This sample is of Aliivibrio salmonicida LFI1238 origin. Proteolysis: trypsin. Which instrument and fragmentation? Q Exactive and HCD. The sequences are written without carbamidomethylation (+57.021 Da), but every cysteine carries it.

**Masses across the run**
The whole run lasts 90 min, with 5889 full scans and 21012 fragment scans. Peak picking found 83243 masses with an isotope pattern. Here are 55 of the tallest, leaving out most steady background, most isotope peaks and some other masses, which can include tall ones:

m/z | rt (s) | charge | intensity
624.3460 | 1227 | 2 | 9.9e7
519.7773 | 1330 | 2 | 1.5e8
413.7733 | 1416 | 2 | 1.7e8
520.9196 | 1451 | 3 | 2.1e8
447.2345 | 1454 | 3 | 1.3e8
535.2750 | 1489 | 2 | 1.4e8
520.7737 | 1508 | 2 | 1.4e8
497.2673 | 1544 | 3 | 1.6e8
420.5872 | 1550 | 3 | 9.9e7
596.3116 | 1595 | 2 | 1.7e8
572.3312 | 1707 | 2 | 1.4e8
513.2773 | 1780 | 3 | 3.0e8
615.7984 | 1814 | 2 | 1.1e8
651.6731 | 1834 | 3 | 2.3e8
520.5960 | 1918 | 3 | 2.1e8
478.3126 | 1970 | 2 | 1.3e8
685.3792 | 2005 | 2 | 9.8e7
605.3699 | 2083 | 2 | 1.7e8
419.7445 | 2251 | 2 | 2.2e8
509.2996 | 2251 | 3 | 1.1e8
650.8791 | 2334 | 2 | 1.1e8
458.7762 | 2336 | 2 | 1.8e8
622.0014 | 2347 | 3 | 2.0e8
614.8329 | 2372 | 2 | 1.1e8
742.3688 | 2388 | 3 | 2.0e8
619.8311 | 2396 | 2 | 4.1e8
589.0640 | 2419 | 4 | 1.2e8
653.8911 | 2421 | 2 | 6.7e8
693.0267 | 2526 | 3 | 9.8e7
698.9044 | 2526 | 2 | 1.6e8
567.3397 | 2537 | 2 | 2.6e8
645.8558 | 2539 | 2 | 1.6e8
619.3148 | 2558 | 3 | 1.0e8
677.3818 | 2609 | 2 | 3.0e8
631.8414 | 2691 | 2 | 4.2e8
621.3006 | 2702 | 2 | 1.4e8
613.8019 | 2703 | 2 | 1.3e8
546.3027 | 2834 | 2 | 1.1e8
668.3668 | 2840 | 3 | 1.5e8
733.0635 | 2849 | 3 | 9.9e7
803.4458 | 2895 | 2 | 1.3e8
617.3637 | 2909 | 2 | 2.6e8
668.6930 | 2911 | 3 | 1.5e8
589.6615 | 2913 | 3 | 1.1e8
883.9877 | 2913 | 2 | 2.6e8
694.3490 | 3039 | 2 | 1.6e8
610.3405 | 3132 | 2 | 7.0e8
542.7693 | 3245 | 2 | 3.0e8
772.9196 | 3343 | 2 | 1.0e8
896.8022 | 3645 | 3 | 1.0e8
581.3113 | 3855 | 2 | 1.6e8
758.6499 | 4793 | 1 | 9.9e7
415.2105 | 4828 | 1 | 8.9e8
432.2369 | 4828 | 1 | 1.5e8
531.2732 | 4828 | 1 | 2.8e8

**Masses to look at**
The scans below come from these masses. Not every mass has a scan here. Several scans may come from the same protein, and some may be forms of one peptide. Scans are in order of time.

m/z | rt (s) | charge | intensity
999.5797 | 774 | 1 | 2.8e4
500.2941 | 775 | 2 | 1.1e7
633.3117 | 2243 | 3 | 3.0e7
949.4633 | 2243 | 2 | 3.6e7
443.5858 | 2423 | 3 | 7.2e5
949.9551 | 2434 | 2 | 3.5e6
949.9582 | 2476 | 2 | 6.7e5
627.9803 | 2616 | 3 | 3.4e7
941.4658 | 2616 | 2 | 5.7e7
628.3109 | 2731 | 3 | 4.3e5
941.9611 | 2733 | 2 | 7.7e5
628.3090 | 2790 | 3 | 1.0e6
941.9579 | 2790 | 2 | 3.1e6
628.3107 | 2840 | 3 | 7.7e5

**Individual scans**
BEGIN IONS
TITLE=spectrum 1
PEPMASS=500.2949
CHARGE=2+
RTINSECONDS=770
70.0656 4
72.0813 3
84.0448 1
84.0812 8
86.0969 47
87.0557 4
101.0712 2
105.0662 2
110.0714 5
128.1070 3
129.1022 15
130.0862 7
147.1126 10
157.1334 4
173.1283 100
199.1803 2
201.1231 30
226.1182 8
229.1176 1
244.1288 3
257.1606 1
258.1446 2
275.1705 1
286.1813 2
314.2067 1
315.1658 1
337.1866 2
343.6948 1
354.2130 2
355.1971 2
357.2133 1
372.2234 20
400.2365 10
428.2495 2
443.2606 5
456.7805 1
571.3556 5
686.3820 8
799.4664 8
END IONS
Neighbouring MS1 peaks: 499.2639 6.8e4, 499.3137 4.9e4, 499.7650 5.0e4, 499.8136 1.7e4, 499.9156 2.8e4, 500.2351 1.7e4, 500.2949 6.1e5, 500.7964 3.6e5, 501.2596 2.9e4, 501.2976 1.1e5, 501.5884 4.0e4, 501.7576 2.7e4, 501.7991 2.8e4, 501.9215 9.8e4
Potential peptides: {"SIIDKAPQK": "99%"}
Fragment ions: 70.0656 imm. P, 84.0448 imm. Q-NH3, 84.0812 imm. K-NH3, 86.0969 imm. L/I, 101.0712 imm. Q, 129.1022 y1-H2O, 130.0862 y1-NH3, 147.1126 y1, 173.1283 a2, 201.1231 b2, 226.1182 int PQ, 229.1176 int ID, 244.1288 int DK, 257.1606 y2-H2O, 258.1446 y2-NH3, 275.1705 y2, 286.1813 y5++, 314.2067 b3, 315.1658 int DKA, 343.6948 y6++, 354.2130 y3-H2O, 355.1971 y3-NH3, 357.2133 int IDK, 372.2234 y3, 400.2365 y7++, 428.2495 int IDKA, 443.2606 y4, 456.7805 y8++, 571.3556 y5, 686.3820 y6, 799.4664 y7

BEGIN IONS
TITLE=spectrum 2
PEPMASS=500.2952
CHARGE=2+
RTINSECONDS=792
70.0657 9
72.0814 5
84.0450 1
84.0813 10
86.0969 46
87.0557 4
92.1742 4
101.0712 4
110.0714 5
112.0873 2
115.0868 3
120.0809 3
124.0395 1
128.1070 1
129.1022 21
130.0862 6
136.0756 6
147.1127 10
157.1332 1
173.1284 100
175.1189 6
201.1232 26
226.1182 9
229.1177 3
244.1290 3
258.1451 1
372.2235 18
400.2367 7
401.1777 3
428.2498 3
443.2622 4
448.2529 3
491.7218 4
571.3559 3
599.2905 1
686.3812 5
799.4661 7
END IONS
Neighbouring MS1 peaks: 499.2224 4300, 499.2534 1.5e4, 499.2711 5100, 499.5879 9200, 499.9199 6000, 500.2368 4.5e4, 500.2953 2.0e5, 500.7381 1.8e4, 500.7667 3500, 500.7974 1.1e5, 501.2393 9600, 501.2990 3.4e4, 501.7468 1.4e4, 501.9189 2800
Same precursor as scan 1 and at about the same time. Shared peaks include scan 1's b2, y1, y3, y4, y5, y6, y7 and y7++.
Potential peptides: {"SIIDKAPQK": "99%"}
Fragment ions: 70.0657 imm. P, 84.0450 imm. Q-NH3, 84.0813 imm. K-NH3, 86.0969 imm. L/I, 101.0712 imm. Q, 129.1022 y1-H2O, 130.0862 y1-NH3, 147.1127 y1, 173.1284 a2, 201.1232 b2, 226.1182 int PQ, 229.1177 int ID, 244.1290 int DK, 258.1451 y2-NH3, 372.2235 y3, 400.2367 y7++, 428.2498 int IDKA, 443.2622 y4, 571.3559 y5, 686.3812 y6, 799.4661 y7

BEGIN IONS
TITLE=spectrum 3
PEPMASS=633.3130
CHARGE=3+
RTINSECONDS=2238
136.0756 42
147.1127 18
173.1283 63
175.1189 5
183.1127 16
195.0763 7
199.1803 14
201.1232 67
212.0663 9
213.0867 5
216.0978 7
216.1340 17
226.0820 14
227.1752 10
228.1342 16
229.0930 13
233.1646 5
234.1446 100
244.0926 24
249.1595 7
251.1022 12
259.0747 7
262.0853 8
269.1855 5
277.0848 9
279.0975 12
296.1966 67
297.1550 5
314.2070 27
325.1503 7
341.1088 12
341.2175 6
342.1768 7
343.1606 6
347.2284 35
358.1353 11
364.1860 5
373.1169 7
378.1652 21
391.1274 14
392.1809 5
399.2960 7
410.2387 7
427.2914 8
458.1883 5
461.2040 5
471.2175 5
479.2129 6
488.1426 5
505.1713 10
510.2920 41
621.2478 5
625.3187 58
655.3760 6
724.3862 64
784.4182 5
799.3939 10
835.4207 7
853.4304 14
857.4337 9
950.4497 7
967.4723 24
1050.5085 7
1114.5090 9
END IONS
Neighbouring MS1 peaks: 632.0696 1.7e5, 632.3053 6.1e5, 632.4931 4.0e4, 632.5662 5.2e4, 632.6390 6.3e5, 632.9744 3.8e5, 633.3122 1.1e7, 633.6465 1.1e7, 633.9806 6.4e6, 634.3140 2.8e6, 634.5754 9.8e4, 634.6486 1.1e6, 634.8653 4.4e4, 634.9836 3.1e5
Potential peptides: {"ISILNNEM[+15.9949]NEVDYISK": "99%"}
Fragment ions: 136.0756 imm. Y, 147.1127 y1, 173.1283 a2, 183.1127 b2-H2O, 199.1803 int IL-CO, 201.1232 b2, 216.0978 int NE-CO, 216.1340 y2-H2O, 226.0820 int NE-H2O, 227.1752 int IL, 228.1342 int LN, 229.0930 int NN, 234.1446 y2, 244.0926 int NE, 251.1022 int DY-CO, 259.0747 int EM[+15.9949]-H2O, 262.0853 int M[+15.9949]N, 277.0848 int EM[+15.9949], 279.0975 int DY, 296.1966 b3-H2O, 314.2070 b3, 325.1503 int NEV-H2O, 341.2175 int ILN, 342.1768 int LNN, 343.1606 int NEV, 347.2284 y3, 358.1353 int NNE, 364.1860 int YIS, 373.1169 int NEM[+15.9949]-H2O, 378.1652 int VDY, 391.1274 int NEM[+15.9949], 392.1809 int DYI, 399.2960 a4, 427.2914 b4, 458.1883 int NEVD, 471.2175 int LNNE, 479.2129 int DYIS, 505.1713 int NNEM[+15.9949], 510.2920 y4, 625.3187 y5, 655.3760 b6, 724.3862 y6, 784.4182 b7, 835.4207 y7-H2O, 853.4304 y7, 950.4497 y8-NH3, 967.4723 y8, 1050.5085 y9-CH4SO, 1114.5090 y9

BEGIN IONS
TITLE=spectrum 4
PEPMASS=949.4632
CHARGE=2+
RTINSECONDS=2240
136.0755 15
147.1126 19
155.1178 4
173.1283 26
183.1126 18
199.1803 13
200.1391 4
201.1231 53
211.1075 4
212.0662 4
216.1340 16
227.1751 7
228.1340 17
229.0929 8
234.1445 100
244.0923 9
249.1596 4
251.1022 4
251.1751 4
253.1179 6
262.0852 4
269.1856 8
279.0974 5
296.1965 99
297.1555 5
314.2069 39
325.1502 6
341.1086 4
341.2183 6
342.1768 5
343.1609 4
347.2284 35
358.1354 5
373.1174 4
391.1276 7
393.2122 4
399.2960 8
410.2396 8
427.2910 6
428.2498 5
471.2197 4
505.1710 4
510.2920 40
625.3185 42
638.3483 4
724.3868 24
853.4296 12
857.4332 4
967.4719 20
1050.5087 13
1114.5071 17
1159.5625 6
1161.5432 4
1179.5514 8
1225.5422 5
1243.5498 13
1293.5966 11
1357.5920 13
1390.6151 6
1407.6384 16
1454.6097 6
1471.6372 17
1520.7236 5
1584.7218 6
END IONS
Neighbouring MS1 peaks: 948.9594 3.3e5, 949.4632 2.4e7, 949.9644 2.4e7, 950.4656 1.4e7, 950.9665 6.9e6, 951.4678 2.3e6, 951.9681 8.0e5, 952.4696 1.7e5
Same neutral mass as scan 3, in a different charge state and at about the same time. The peaks in common include scan 3's y2, y3, y4, y5, y6, y7, y8 and y9.
Potential peptides: {"ISILNNEM[+15.9949]NEVDYISK": "99%"}
Fragment ions: 136.0755 imm. Y, 147.1126 y1, 173.1283 a2, 183.1126 b2-H2O, 199.1803 int IL-CO, 200.1391 int LN-CO, 201.1231 b2, 216.1340 y2-H2O, 227.1751 int IL, 228.1340 int LN, 229.0929 int NN, 234.1445 y2, 244.0923 int NE, 251.1022 int DY-CO, 262.0852 int M[+15.9949]N, 279.0974 int DY, 296.1965 b3-H2O, 314.2069 b3, 325.1502 int NEV-H2O, 341.2183 int ILN, 342.1768 int LNN, 343.1609 int NEV, 347.2284 y3, 358.1354 int NNE, 373.1174 int NEM[+15.9949]-H2O, 391.1276 int NEM[+15.9949], 399.2960 a4, 427.2910 b4, 428.2498 int SILN, 471.2197 int LNNE, 505.1710 int NNEM[+15.9949], 510.2920 y4, 625.3185 y5, 638.3483 b6-NH3, 724.3868 y6, 853.4296 y7, 967.4719 y8, 1050.5087 y9-CH4SO, 1114.5071 y9, 1179.5514 y10-CH4SO, 1225.5422 y10-H2O, 1243.5498 y10, 1293.5966 y11-CH4SO, 1357.5920 y11, 1407.6384 y12-CH4SO, 1454.6097 y12-NH3, 1471.6372 y12, 1520.7236 y13-CH4SO, 1584.7218 y13

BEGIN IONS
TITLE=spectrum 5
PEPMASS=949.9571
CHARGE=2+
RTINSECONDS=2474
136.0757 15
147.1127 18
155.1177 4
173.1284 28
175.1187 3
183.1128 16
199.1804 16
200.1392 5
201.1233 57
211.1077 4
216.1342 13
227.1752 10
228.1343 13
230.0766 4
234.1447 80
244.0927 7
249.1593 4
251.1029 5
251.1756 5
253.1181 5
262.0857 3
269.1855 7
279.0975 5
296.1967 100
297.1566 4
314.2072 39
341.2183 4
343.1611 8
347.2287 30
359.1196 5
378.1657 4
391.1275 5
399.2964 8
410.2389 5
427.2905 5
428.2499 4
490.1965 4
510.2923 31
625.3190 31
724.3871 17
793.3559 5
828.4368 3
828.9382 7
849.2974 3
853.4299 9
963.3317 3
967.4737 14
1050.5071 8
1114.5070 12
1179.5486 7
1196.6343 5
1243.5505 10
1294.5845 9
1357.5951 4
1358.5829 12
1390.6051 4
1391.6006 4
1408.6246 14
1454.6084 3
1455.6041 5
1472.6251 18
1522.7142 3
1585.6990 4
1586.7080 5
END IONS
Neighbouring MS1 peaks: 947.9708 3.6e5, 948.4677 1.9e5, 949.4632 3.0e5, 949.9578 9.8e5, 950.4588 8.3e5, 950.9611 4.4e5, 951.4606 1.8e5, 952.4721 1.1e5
Compared with scan 3, the neutral mass is about 0.98 Da heavier. The peaks in common include that scan's y2, y3, y4, y5, y6, y7, y8 and y9.
Potential peptides: {"ISILNN[+0.9840]EM[+15.9949]NEVDYISK": "60%", "ISILN[+0.9840]NEM[+15.9949]NEVDYISK": "35%"}
Too few site-determining ions to place the modification firmly.
Fragment ions (first sequence): 136.0757 imm. Y, 147.1127 y1, 173.1284 a2, 183.1128 b2-H2O, 199.1804 int IL-CO, 200.1392 int LN-CO, 201.1233 b2, 216.1342 y2-H2O, 227.1752 int IL, 228.1343 int LN, 230.0766 int NN[+0.9840], 234.1447 y2, 244.0927 int NE, 251.1029 int DY-CO, 262.0857 int M[+15.9949]N, 279.0975 int DY, 296.1967 b3-H2O, 314.2072 b3, 341.2183 int ILN, 343.1611 int LNN[+0.9840], 347.2287 y3, 359.1196 int NN[+0.9840]E, 378.1657 int VDY, 391.1275 int EM[+15.9949]N, 399.2964 a4, 427.2905 b4, 428.2499 int SILN, 490.1965 int M[+15.9949]NEV, 510.2923 y4, 625.3190 y5, 724.3871 y6, 793.3559 y13++, 853.4299 y7, 967.4737 y8, 1050.5071 y9-CH4SO, 1114.5070 y9, 1179.5486 y10-CH4SO, 1243.5505 y10, 1294.5845 y11-CH4SO, 1358.5829 y11, 1408.6246 y12-CH4SO, 1454.6084 y12-H2O, 1455.6041 y12-NH3, 1472.6251 y12, 1585.6990 y13, 1586.7080 y13 isotope

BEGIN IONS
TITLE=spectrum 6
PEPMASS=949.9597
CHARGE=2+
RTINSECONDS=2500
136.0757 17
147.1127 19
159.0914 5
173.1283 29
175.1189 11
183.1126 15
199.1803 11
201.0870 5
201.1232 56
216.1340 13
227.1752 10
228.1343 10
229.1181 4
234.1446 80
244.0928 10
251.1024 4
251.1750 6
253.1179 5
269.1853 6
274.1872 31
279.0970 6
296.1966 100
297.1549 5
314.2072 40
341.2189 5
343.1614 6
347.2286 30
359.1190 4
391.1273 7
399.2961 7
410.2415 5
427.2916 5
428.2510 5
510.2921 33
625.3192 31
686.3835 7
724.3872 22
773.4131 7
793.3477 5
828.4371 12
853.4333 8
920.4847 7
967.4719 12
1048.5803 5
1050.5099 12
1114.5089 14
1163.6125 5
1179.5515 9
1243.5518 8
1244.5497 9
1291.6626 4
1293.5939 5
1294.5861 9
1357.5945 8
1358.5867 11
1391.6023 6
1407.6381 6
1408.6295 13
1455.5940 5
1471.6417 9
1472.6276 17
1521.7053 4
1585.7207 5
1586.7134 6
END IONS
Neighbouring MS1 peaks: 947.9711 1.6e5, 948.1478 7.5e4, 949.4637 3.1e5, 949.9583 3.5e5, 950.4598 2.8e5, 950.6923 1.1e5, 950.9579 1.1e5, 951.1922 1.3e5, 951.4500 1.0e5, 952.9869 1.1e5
Relative to scan 3, this peptide measures about 0.99 Da heavier. The peaks in common include that scan's y2, y3, y4, y5, y6, y7, y8 and y9.
Potential peptides: {"ISILN[+0.9840]NEM[+15.9949]NEVDYISK": "65%", "ISILNN[+0.9840]EM[+15.9949]NEVDYISK": "35%"}
Too few site-determining ions to place the modification firmly.
Fragment ions (first sequence): 136.0757 imm. Y, 147.1127 y1, 173.1283 a2, 183.1126 b2-H2O, 199.1803 int IL-CO, 201.1232 b2, 216.1340 y2-H2O, 227.1752 int IL, 229.1181 int LN[+0.9840], 234.1446 y2, 244.0928 int NE, 251.1024 int DY-CO, 279.0970 int DY, 296.1966 b3-H2O, 314.2072 b3, 343.1614 int LN[+0.9840]N, 347.2286 y3, 359.1190 int N[+0.9840]NE, 391.1273 int NEM[+15.9949], 399.2961 a4, 427.2916 b4, 510.2921 y4, 625.3192 y5, 724.3872 y6, 853.4333 y7, 967.4719 y8, 1050.5099 y9-CH4SO, 1114.5089 y9, 1179.5515 y10-CH4SO, 1243.5518 y10, 1244.5497 y10 isotope, 1293.5939 y11-CH4SO, 1357.5945 y11, 1358.5867 y11 isotope, 1408.6295 y12-CH4SO, 1455.5940 y12-NH3, 1472.6276 y12, 1521.7053 y13-CH4SO

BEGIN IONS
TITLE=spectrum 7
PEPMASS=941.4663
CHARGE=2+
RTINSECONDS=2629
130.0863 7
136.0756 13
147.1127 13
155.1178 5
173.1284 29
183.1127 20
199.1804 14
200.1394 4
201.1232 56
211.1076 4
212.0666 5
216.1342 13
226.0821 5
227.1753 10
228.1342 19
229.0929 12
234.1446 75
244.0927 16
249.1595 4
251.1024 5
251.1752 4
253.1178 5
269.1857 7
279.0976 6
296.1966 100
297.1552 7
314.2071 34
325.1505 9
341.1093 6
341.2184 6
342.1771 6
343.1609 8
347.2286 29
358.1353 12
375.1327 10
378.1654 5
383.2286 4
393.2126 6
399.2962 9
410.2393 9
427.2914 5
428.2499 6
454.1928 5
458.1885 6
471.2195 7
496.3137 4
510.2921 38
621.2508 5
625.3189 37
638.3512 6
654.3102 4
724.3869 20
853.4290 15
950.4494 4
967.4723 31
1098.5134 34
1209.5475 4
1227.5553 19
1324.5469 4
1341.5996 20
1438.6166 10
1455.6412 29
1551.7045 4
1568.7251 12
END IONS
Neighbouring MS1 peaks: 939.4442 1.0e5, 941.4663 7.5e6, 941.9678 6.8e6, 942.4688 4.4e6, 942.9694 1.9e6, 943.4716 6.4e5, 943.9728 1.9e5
Against scan 4, this peptide measures about 15.99 Da lighter. Recurring here: that scan's y1, y2, y3, y4, y5, y6, y7 and y8. Shifted by that mass: that scan's y9 to 1098.5134, y10 to 1227.5553, y11 to 1341.5996, y12 to 1455.6412, y13 to 1568.7251.
Potential peptides: {"ISILNNEMNEVDYISK": "99%"}
Fragment ions: 130.0863 y1-NH3, 136.0756 imm. Y, 147.1127 y1, 173.1284 a2, 183.1127 b2-H2O, 199.1804 int IL-CO, 200.1394 int LN-CO, 201.1232 b2, 216.1342 y2-H2O, 226.0821 int NE-H2O, 227.1753 int IL, 228.1342 int LN, 229.0929 int NN, 234.1446 y2, 244.0927 int NE, 251.1024 int DY-CO, 279.0976 int DY, 296.1966 b3-H2O, 314.2071 b3, 325.1505 int NEV-H2O, 341.2184 int ILN, 342.1771 int LNN, 343.1609 int NEV, 347.2286 y3, 358.1353 int NNE, 375.1327 int NEM, 378.1654 int VDY, 399.2962 a4, 427.2914 b4, 428.2499 int SILN, 458.1885 int NEVD, 471.2195 int LNNE, 510.2921 y4, 625.3189 y5, 638.3512 b6-NH3, 724.3869 y6, 853.4290 y7, 950.4494 y8-NH3, 967.4723 y8, 1098.5134 y9, 1209.5475 y10-H2O, 1227.5553 y10, 1341.5996 y11, 1438.6166 y12-NH3, 1455.6412 y12, 1551.7045 y13-NH3, 1568.7251 y13

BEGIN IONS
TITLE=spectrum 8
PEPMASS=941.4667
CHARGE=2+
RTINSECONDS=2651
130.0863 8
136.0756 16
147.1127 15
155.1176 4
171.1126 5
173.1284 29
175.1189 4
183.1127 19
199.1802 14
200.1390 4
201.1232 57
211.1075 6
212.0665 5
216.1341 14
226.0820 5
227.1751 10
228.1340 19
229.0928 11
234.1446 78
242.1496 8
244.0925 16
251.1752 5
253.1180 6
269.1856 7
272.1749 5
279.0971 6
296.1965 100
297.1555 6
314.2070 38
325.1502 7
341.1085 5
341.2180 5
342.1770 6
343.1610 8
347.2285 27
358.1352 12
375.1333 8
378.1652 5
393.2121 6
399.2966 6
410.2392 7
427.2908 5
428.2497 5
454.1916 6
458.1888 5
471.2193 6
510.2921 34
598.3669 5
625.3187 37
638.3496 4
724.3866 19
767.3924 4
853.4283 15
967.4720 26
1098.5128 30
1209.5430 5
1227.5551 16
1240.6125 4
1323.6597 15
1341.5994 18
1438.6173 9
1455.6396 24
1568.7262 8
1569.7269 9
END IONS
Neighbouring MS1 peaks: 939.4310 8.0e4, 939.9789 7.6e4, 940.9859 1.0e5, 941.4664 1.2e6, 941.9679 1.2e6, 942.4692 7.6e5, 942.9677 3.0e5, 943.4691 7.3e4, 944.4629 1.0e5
Same precursor as scan 7 and at about the same time. The peaks in common include scan 7's y6, y7, y8, y9, y10, y11, y12 and y13.
Potential peptides: {"ISILNNEMNEVDYISK": "99%"}
Fragment ions: 130.0863 y1-NH3, 136.0756 imm. Y, 147.1127 y1, 173.1284 a2, 183.1127 b2-H2O, 199.1802 int IL-CO, 200.1390 int LN-CO, 201.1232 b2, 216.1341 y2-H2O, 226.0820 int NE-H2O, 227.1751 int IL, 228.1340 int LN, 229.0928 int NN, 234.1446 y2, 244.0925 int NE, 279.0971 int DY, 296.1965 b3-H2O, 314.2070 b3, 325.1502 int NEV-H2O, 341.2180 int ILN, 342.1770 int LNN, 343.1610 int NEV, 347.2285 y3, 358.1352 int NNE, 375.1333 int NEM, 378.1652 int VDY, 399.2966 a4, 427.2908 b4, 428.2497 int SILN, 458.1888 int NEVD, 471.2193 int LNNE, 510.2921 y4, 625.3187 y5, 638.3496 b6-NH3, 724.3866 y6, 767.3924 b7-NH3, 853.4283 y7, 967.4720 y8, 1098.5128 y9, 1209.5430 y10-H2O, 1227.5551 y10, 1341.5994 y11, 1438.6173 y12-NH3, 1455.6396 y12, 1568.7262 y13, 1569.7269 y13 isotope

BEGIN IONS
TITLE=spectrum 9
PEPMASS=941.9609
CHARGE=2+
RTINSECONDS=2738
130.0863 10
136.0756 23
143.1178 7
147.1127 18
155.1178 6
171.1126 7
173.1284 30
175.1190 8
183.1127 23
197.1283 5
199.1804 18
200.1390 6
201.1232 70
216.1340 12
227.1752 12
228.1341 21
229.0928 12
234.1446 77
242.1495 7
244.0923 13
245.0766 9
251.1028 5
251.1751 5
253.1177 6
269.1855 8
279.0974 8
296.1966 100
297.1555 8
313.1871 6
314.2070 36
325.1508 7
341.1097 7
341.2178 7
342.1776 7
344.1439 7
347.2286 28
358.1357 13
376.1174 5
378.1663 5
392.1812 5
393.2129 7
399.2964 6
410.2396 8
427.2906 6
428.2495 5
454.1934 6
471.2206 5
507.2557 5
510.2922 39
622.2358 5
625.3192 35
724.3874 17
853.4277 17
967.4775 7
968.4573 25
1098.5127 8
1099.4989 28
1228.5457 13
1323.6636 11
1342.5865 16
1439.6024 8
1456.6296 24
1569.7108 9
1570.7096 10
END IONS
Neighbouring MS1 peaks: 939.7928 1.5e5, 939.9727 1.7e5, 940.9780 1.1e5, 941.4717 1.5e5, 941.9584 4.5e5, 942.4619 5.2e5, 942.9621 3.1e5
Compared with scan 8, this peptide measures about 0.99 Da heavier. The peaks in common include scan 8's b4, y1, y2, y3, y4, y5, y6 and y7. Shifted by that mass: that scan's y8 to 968.4573, y9 to 1099.4989, y10 to 1228.5457, y11 to 1342.5865, y12 to 1456.6296.
Potential peptides: {"ISILNNEMN[+0.9840]EVDYISK": "98%"}
Fragment ions: 130.0863 y1-NH3, 136.0756 imm. Y, 147.1127 y1, 173.1284 a2, 183.1127 b2-H2O, 199.1804 int IL-CO, 200.1390 int LN-CO, 201.1232 b2, 216.1340 y2-H2O, 227.1752 int IL, 228.1341 int LN, 229.0928 int NN, 234.1446 y2, 244.0923 int NE, 245.0766 int N[+0.9840]E, 251.1028 int DY-CO, 279.0974 int DY, 296.1966 b3-H2O, 314.2070 b3, 341.2178 int ILN, 342.1776 int LNN, 344.1439 int N[+0.9840]EV, 347.2286 y3, 358.1357 int NNE, 376.1174 int EMN[+0.9840], 378.1663 int VDY, 392.1812 int DYI, 399.2964 a4, 427.2906 b4, 428.2495 int SILN, 471.2206 int LNNE, 510.2922 y4, 625.3192 y5, 724.3874 y6, 853.4277 y7, 968.4573 y8, 1099.4989 y9, 1228.5457 y10, 1342.5865 y11, 1439.6024 y12-NH3, 1456.6296 y12, 1569.7108 y13, 1570.7096 y13 isotope

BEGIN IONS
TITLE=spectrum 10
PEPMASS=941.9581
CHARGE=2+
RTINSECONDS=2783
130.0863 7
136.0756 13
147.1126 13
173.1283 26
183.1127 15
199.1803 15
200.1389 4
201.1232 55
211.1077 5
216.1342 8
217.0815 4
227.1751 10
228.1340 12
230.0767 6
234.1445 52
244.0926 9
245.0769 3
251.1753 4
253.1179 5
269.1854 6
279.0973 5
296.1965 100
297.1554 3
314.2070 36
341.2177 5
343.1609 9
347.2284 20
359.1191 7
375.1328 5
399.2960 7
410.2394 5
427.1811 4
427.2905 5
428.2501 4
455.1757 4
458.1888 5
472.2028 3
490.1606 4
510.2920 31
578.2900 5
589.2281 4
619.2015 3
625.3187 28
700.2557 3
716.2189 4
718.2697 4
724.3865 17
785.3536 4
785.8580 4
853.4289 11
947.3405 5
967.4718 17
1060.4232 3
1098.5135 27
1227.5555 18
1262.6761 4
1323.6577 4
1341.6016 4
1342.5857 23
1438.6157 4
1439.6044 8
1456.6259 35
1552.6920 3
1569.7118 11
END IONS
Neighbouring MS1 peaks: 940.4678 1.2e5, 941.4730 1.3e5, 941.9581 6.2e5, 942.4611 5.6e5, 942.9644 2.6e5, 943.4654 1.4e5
Same precursor as scan 9. A modification may sit on another residue here, which would move the fragments between the two sites. Recurring here: scan 9's y3, y4, y5, y6, y7, y11, y12 and y13.
Potential peptides: {"ISILNN[+0.9840]EMNEVDYISK": "95%", "ISILN[+0.9840]NEMNEVDYISK": "5%"}
Too few site-determining ions to place the modification firmly.
Fragment ions (first sequence): 130.0863 y1-NH3, 136.0756 imm. Y, 147.1126 y1, 173.1283 a2, 183.1127 b2-H2O, 199.1803 int IL-CO, 200.1389 int LN-CO, 201.1232 b2, 216.1342 y2-H2O, 217.0815 int N[+0.9840]E-CO, 227.1751 int IL, 228.1340 int LN, 230.0767 int NN[+0.9840], 234.1445 y2, 244.0926 int NE, 245.0769 int N[+0.9840]E, 279.0973 int DY, 296.1965 b3-H2O, 314.2070 b3, 341.2177 int ILN, 343.1609 int LNN[+0.9840], 347.2284 y3, 359.1191 int NN[+0.9840]E, 375.1328 int EMN, 399.2960 a4, 427.2905 b4, 428.2501 int SILN, 458.1888 int NEVD, 472.2028 int LNN[+0.9840]E, 490.1606 int NN[+0.9840]EM, 510.2920 y4, 625.3187 y5, 724.3865 y6, 785.3536 y13++, 785.8580 y13++ isotope, 853.4289 y7, 967.4718 y8, 1098.5135 y9, 1227.5555 y10, 1342.5857 y11, 1438.6157 y12-H2O, 1439.6044 y12-NH3, 1456.6259 y12, 1552.6920 y13-NH3, 1569.7118 y13

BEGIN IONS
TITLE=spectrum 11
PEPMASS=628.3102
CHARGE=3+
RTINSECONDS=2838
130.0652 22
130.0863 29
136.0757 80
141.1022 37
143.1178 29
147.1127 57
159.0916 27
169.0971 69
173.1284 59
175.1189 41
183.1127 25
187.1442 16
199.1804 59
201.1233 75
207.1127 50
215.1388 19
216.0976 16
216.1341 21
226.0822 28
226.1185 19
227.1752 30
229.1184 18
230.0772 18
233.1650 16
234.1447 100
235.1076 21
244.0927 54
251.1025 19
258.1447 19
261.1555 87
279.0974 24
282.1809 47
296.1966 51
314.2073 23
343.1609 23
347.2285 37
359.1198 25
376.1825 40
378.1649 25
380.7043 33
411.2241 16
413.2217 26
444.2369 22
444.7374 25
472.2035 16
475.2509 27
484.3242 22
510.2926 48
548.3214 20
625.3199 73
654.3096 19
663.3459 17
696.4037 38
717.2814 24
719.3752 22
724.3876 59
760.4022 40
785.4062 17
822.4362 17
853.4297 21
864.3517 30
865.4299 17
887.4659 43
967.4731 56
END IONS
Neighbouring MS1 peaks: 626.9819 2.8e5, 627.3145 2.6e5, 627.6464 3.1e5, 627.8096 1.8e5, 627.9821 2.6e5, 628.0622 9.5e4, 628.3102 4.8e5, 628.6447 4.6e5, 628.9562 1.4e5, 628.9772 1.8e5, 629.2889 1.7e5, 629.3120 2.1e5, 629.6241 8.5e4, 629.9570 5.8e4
Potential peptides: {"ISILNN[+0.9840]EMNEVDYISK": "50%", "ISILN[+0.9840]NEMNEVDYISK": "50%"}
Too few site-determining ions to place the modification firmly.
Fragment ions (first sequence): 130.0863 y1-NH3, 136.0757 imm. Y, 147.1127 y1, 173.1284 a2, 183.1127 b2-H2O, 201.1233 b2, 216.1341 y2-H2O, 234.1447 y2, 296.1966 b3-H2O, 314.2073 b3, 343.1609 int LNN[+0.9840], 347.2285 y3, 359.1198 int NN[+0.9840]E, 378.1649 int VDY, 472.2035 int LNN[+0.9840]E, 510.2926 y4, 625.3199 y5, 724.3876 y6, 785.4062 b7, 853.4297 y7, 967.4731 y8

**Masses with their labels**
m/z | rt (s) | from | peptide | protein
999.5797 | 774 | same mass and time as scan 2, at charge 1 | SIIDKAPQK | Exported protein, putative phage protein (B6EGM7)
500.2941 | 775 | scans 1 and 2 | SIIDKAPQK | Exported protein, putative phage protein (B6EGM7)
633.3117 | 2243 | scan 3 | ISILNNEM[+15.9949]NEVDYISK | Exported protein, putative phage protein (B6EGM7)
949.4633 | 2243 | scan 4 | ISILNNEM[+15.9949]NEVDYISK | Exported protein, putative phage protein (B6EGM7)
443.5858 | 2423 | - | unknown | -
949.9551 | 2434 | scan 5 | ISILNN[+0.9840]EM[+15.9949]NEVDYISK (site uncertain) | Exported protein, putative phage protein (B6EGM7)
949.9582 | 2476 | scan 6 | ISILN[+0.9840]NEM[+15.9949]NEVDYISK (site uncertain) | Exported protein, putative phage protein (B6EGM7)
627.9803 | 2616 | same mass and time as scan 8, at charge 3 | ISILNNEMNEVDYISK | Exported protein, putative phage protein (B6EGM7)
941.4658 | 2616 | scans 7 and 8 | ISILNNEMNEVDYISK | Exported protein, putative phage protein (B6EGM7)
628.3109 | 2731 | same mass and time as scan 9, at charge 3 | ISILNNEMN[+0.9840]EVDYISK | Exported protein, putative phage protein (B6EGM7)
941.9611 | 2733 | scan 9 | ISILNNEMN[+0.9840]EVDYISK | Exported protein, putative phage protein (B6EGM7)
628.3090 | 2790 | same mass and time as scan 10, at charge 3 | ISILNN[+0.9840]EMNEVDYISK (site uncertain) | Exported protein, putative phage protein (B6EGM7)
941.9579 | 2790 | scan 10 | ISILNN[+0.9840]EMNEVDYISK (site uncertain) | Exported protein, putative phage protein (B6EGM7)
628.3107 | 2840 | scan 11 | ISILNN[+0.9840]EMNEVDYISK (site uncertain) | Exported protein, putative phage protein (B6EGM7)

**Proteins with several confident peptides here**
- Scans 1, 2, 3, 4, 5, 6, 7, 8, 9, 10 and 11: 2 peptides of Exported protein, putative phage protein (VSAL_I1922, B6EGM7). These scans cover residues 254-278 of its 741 residues.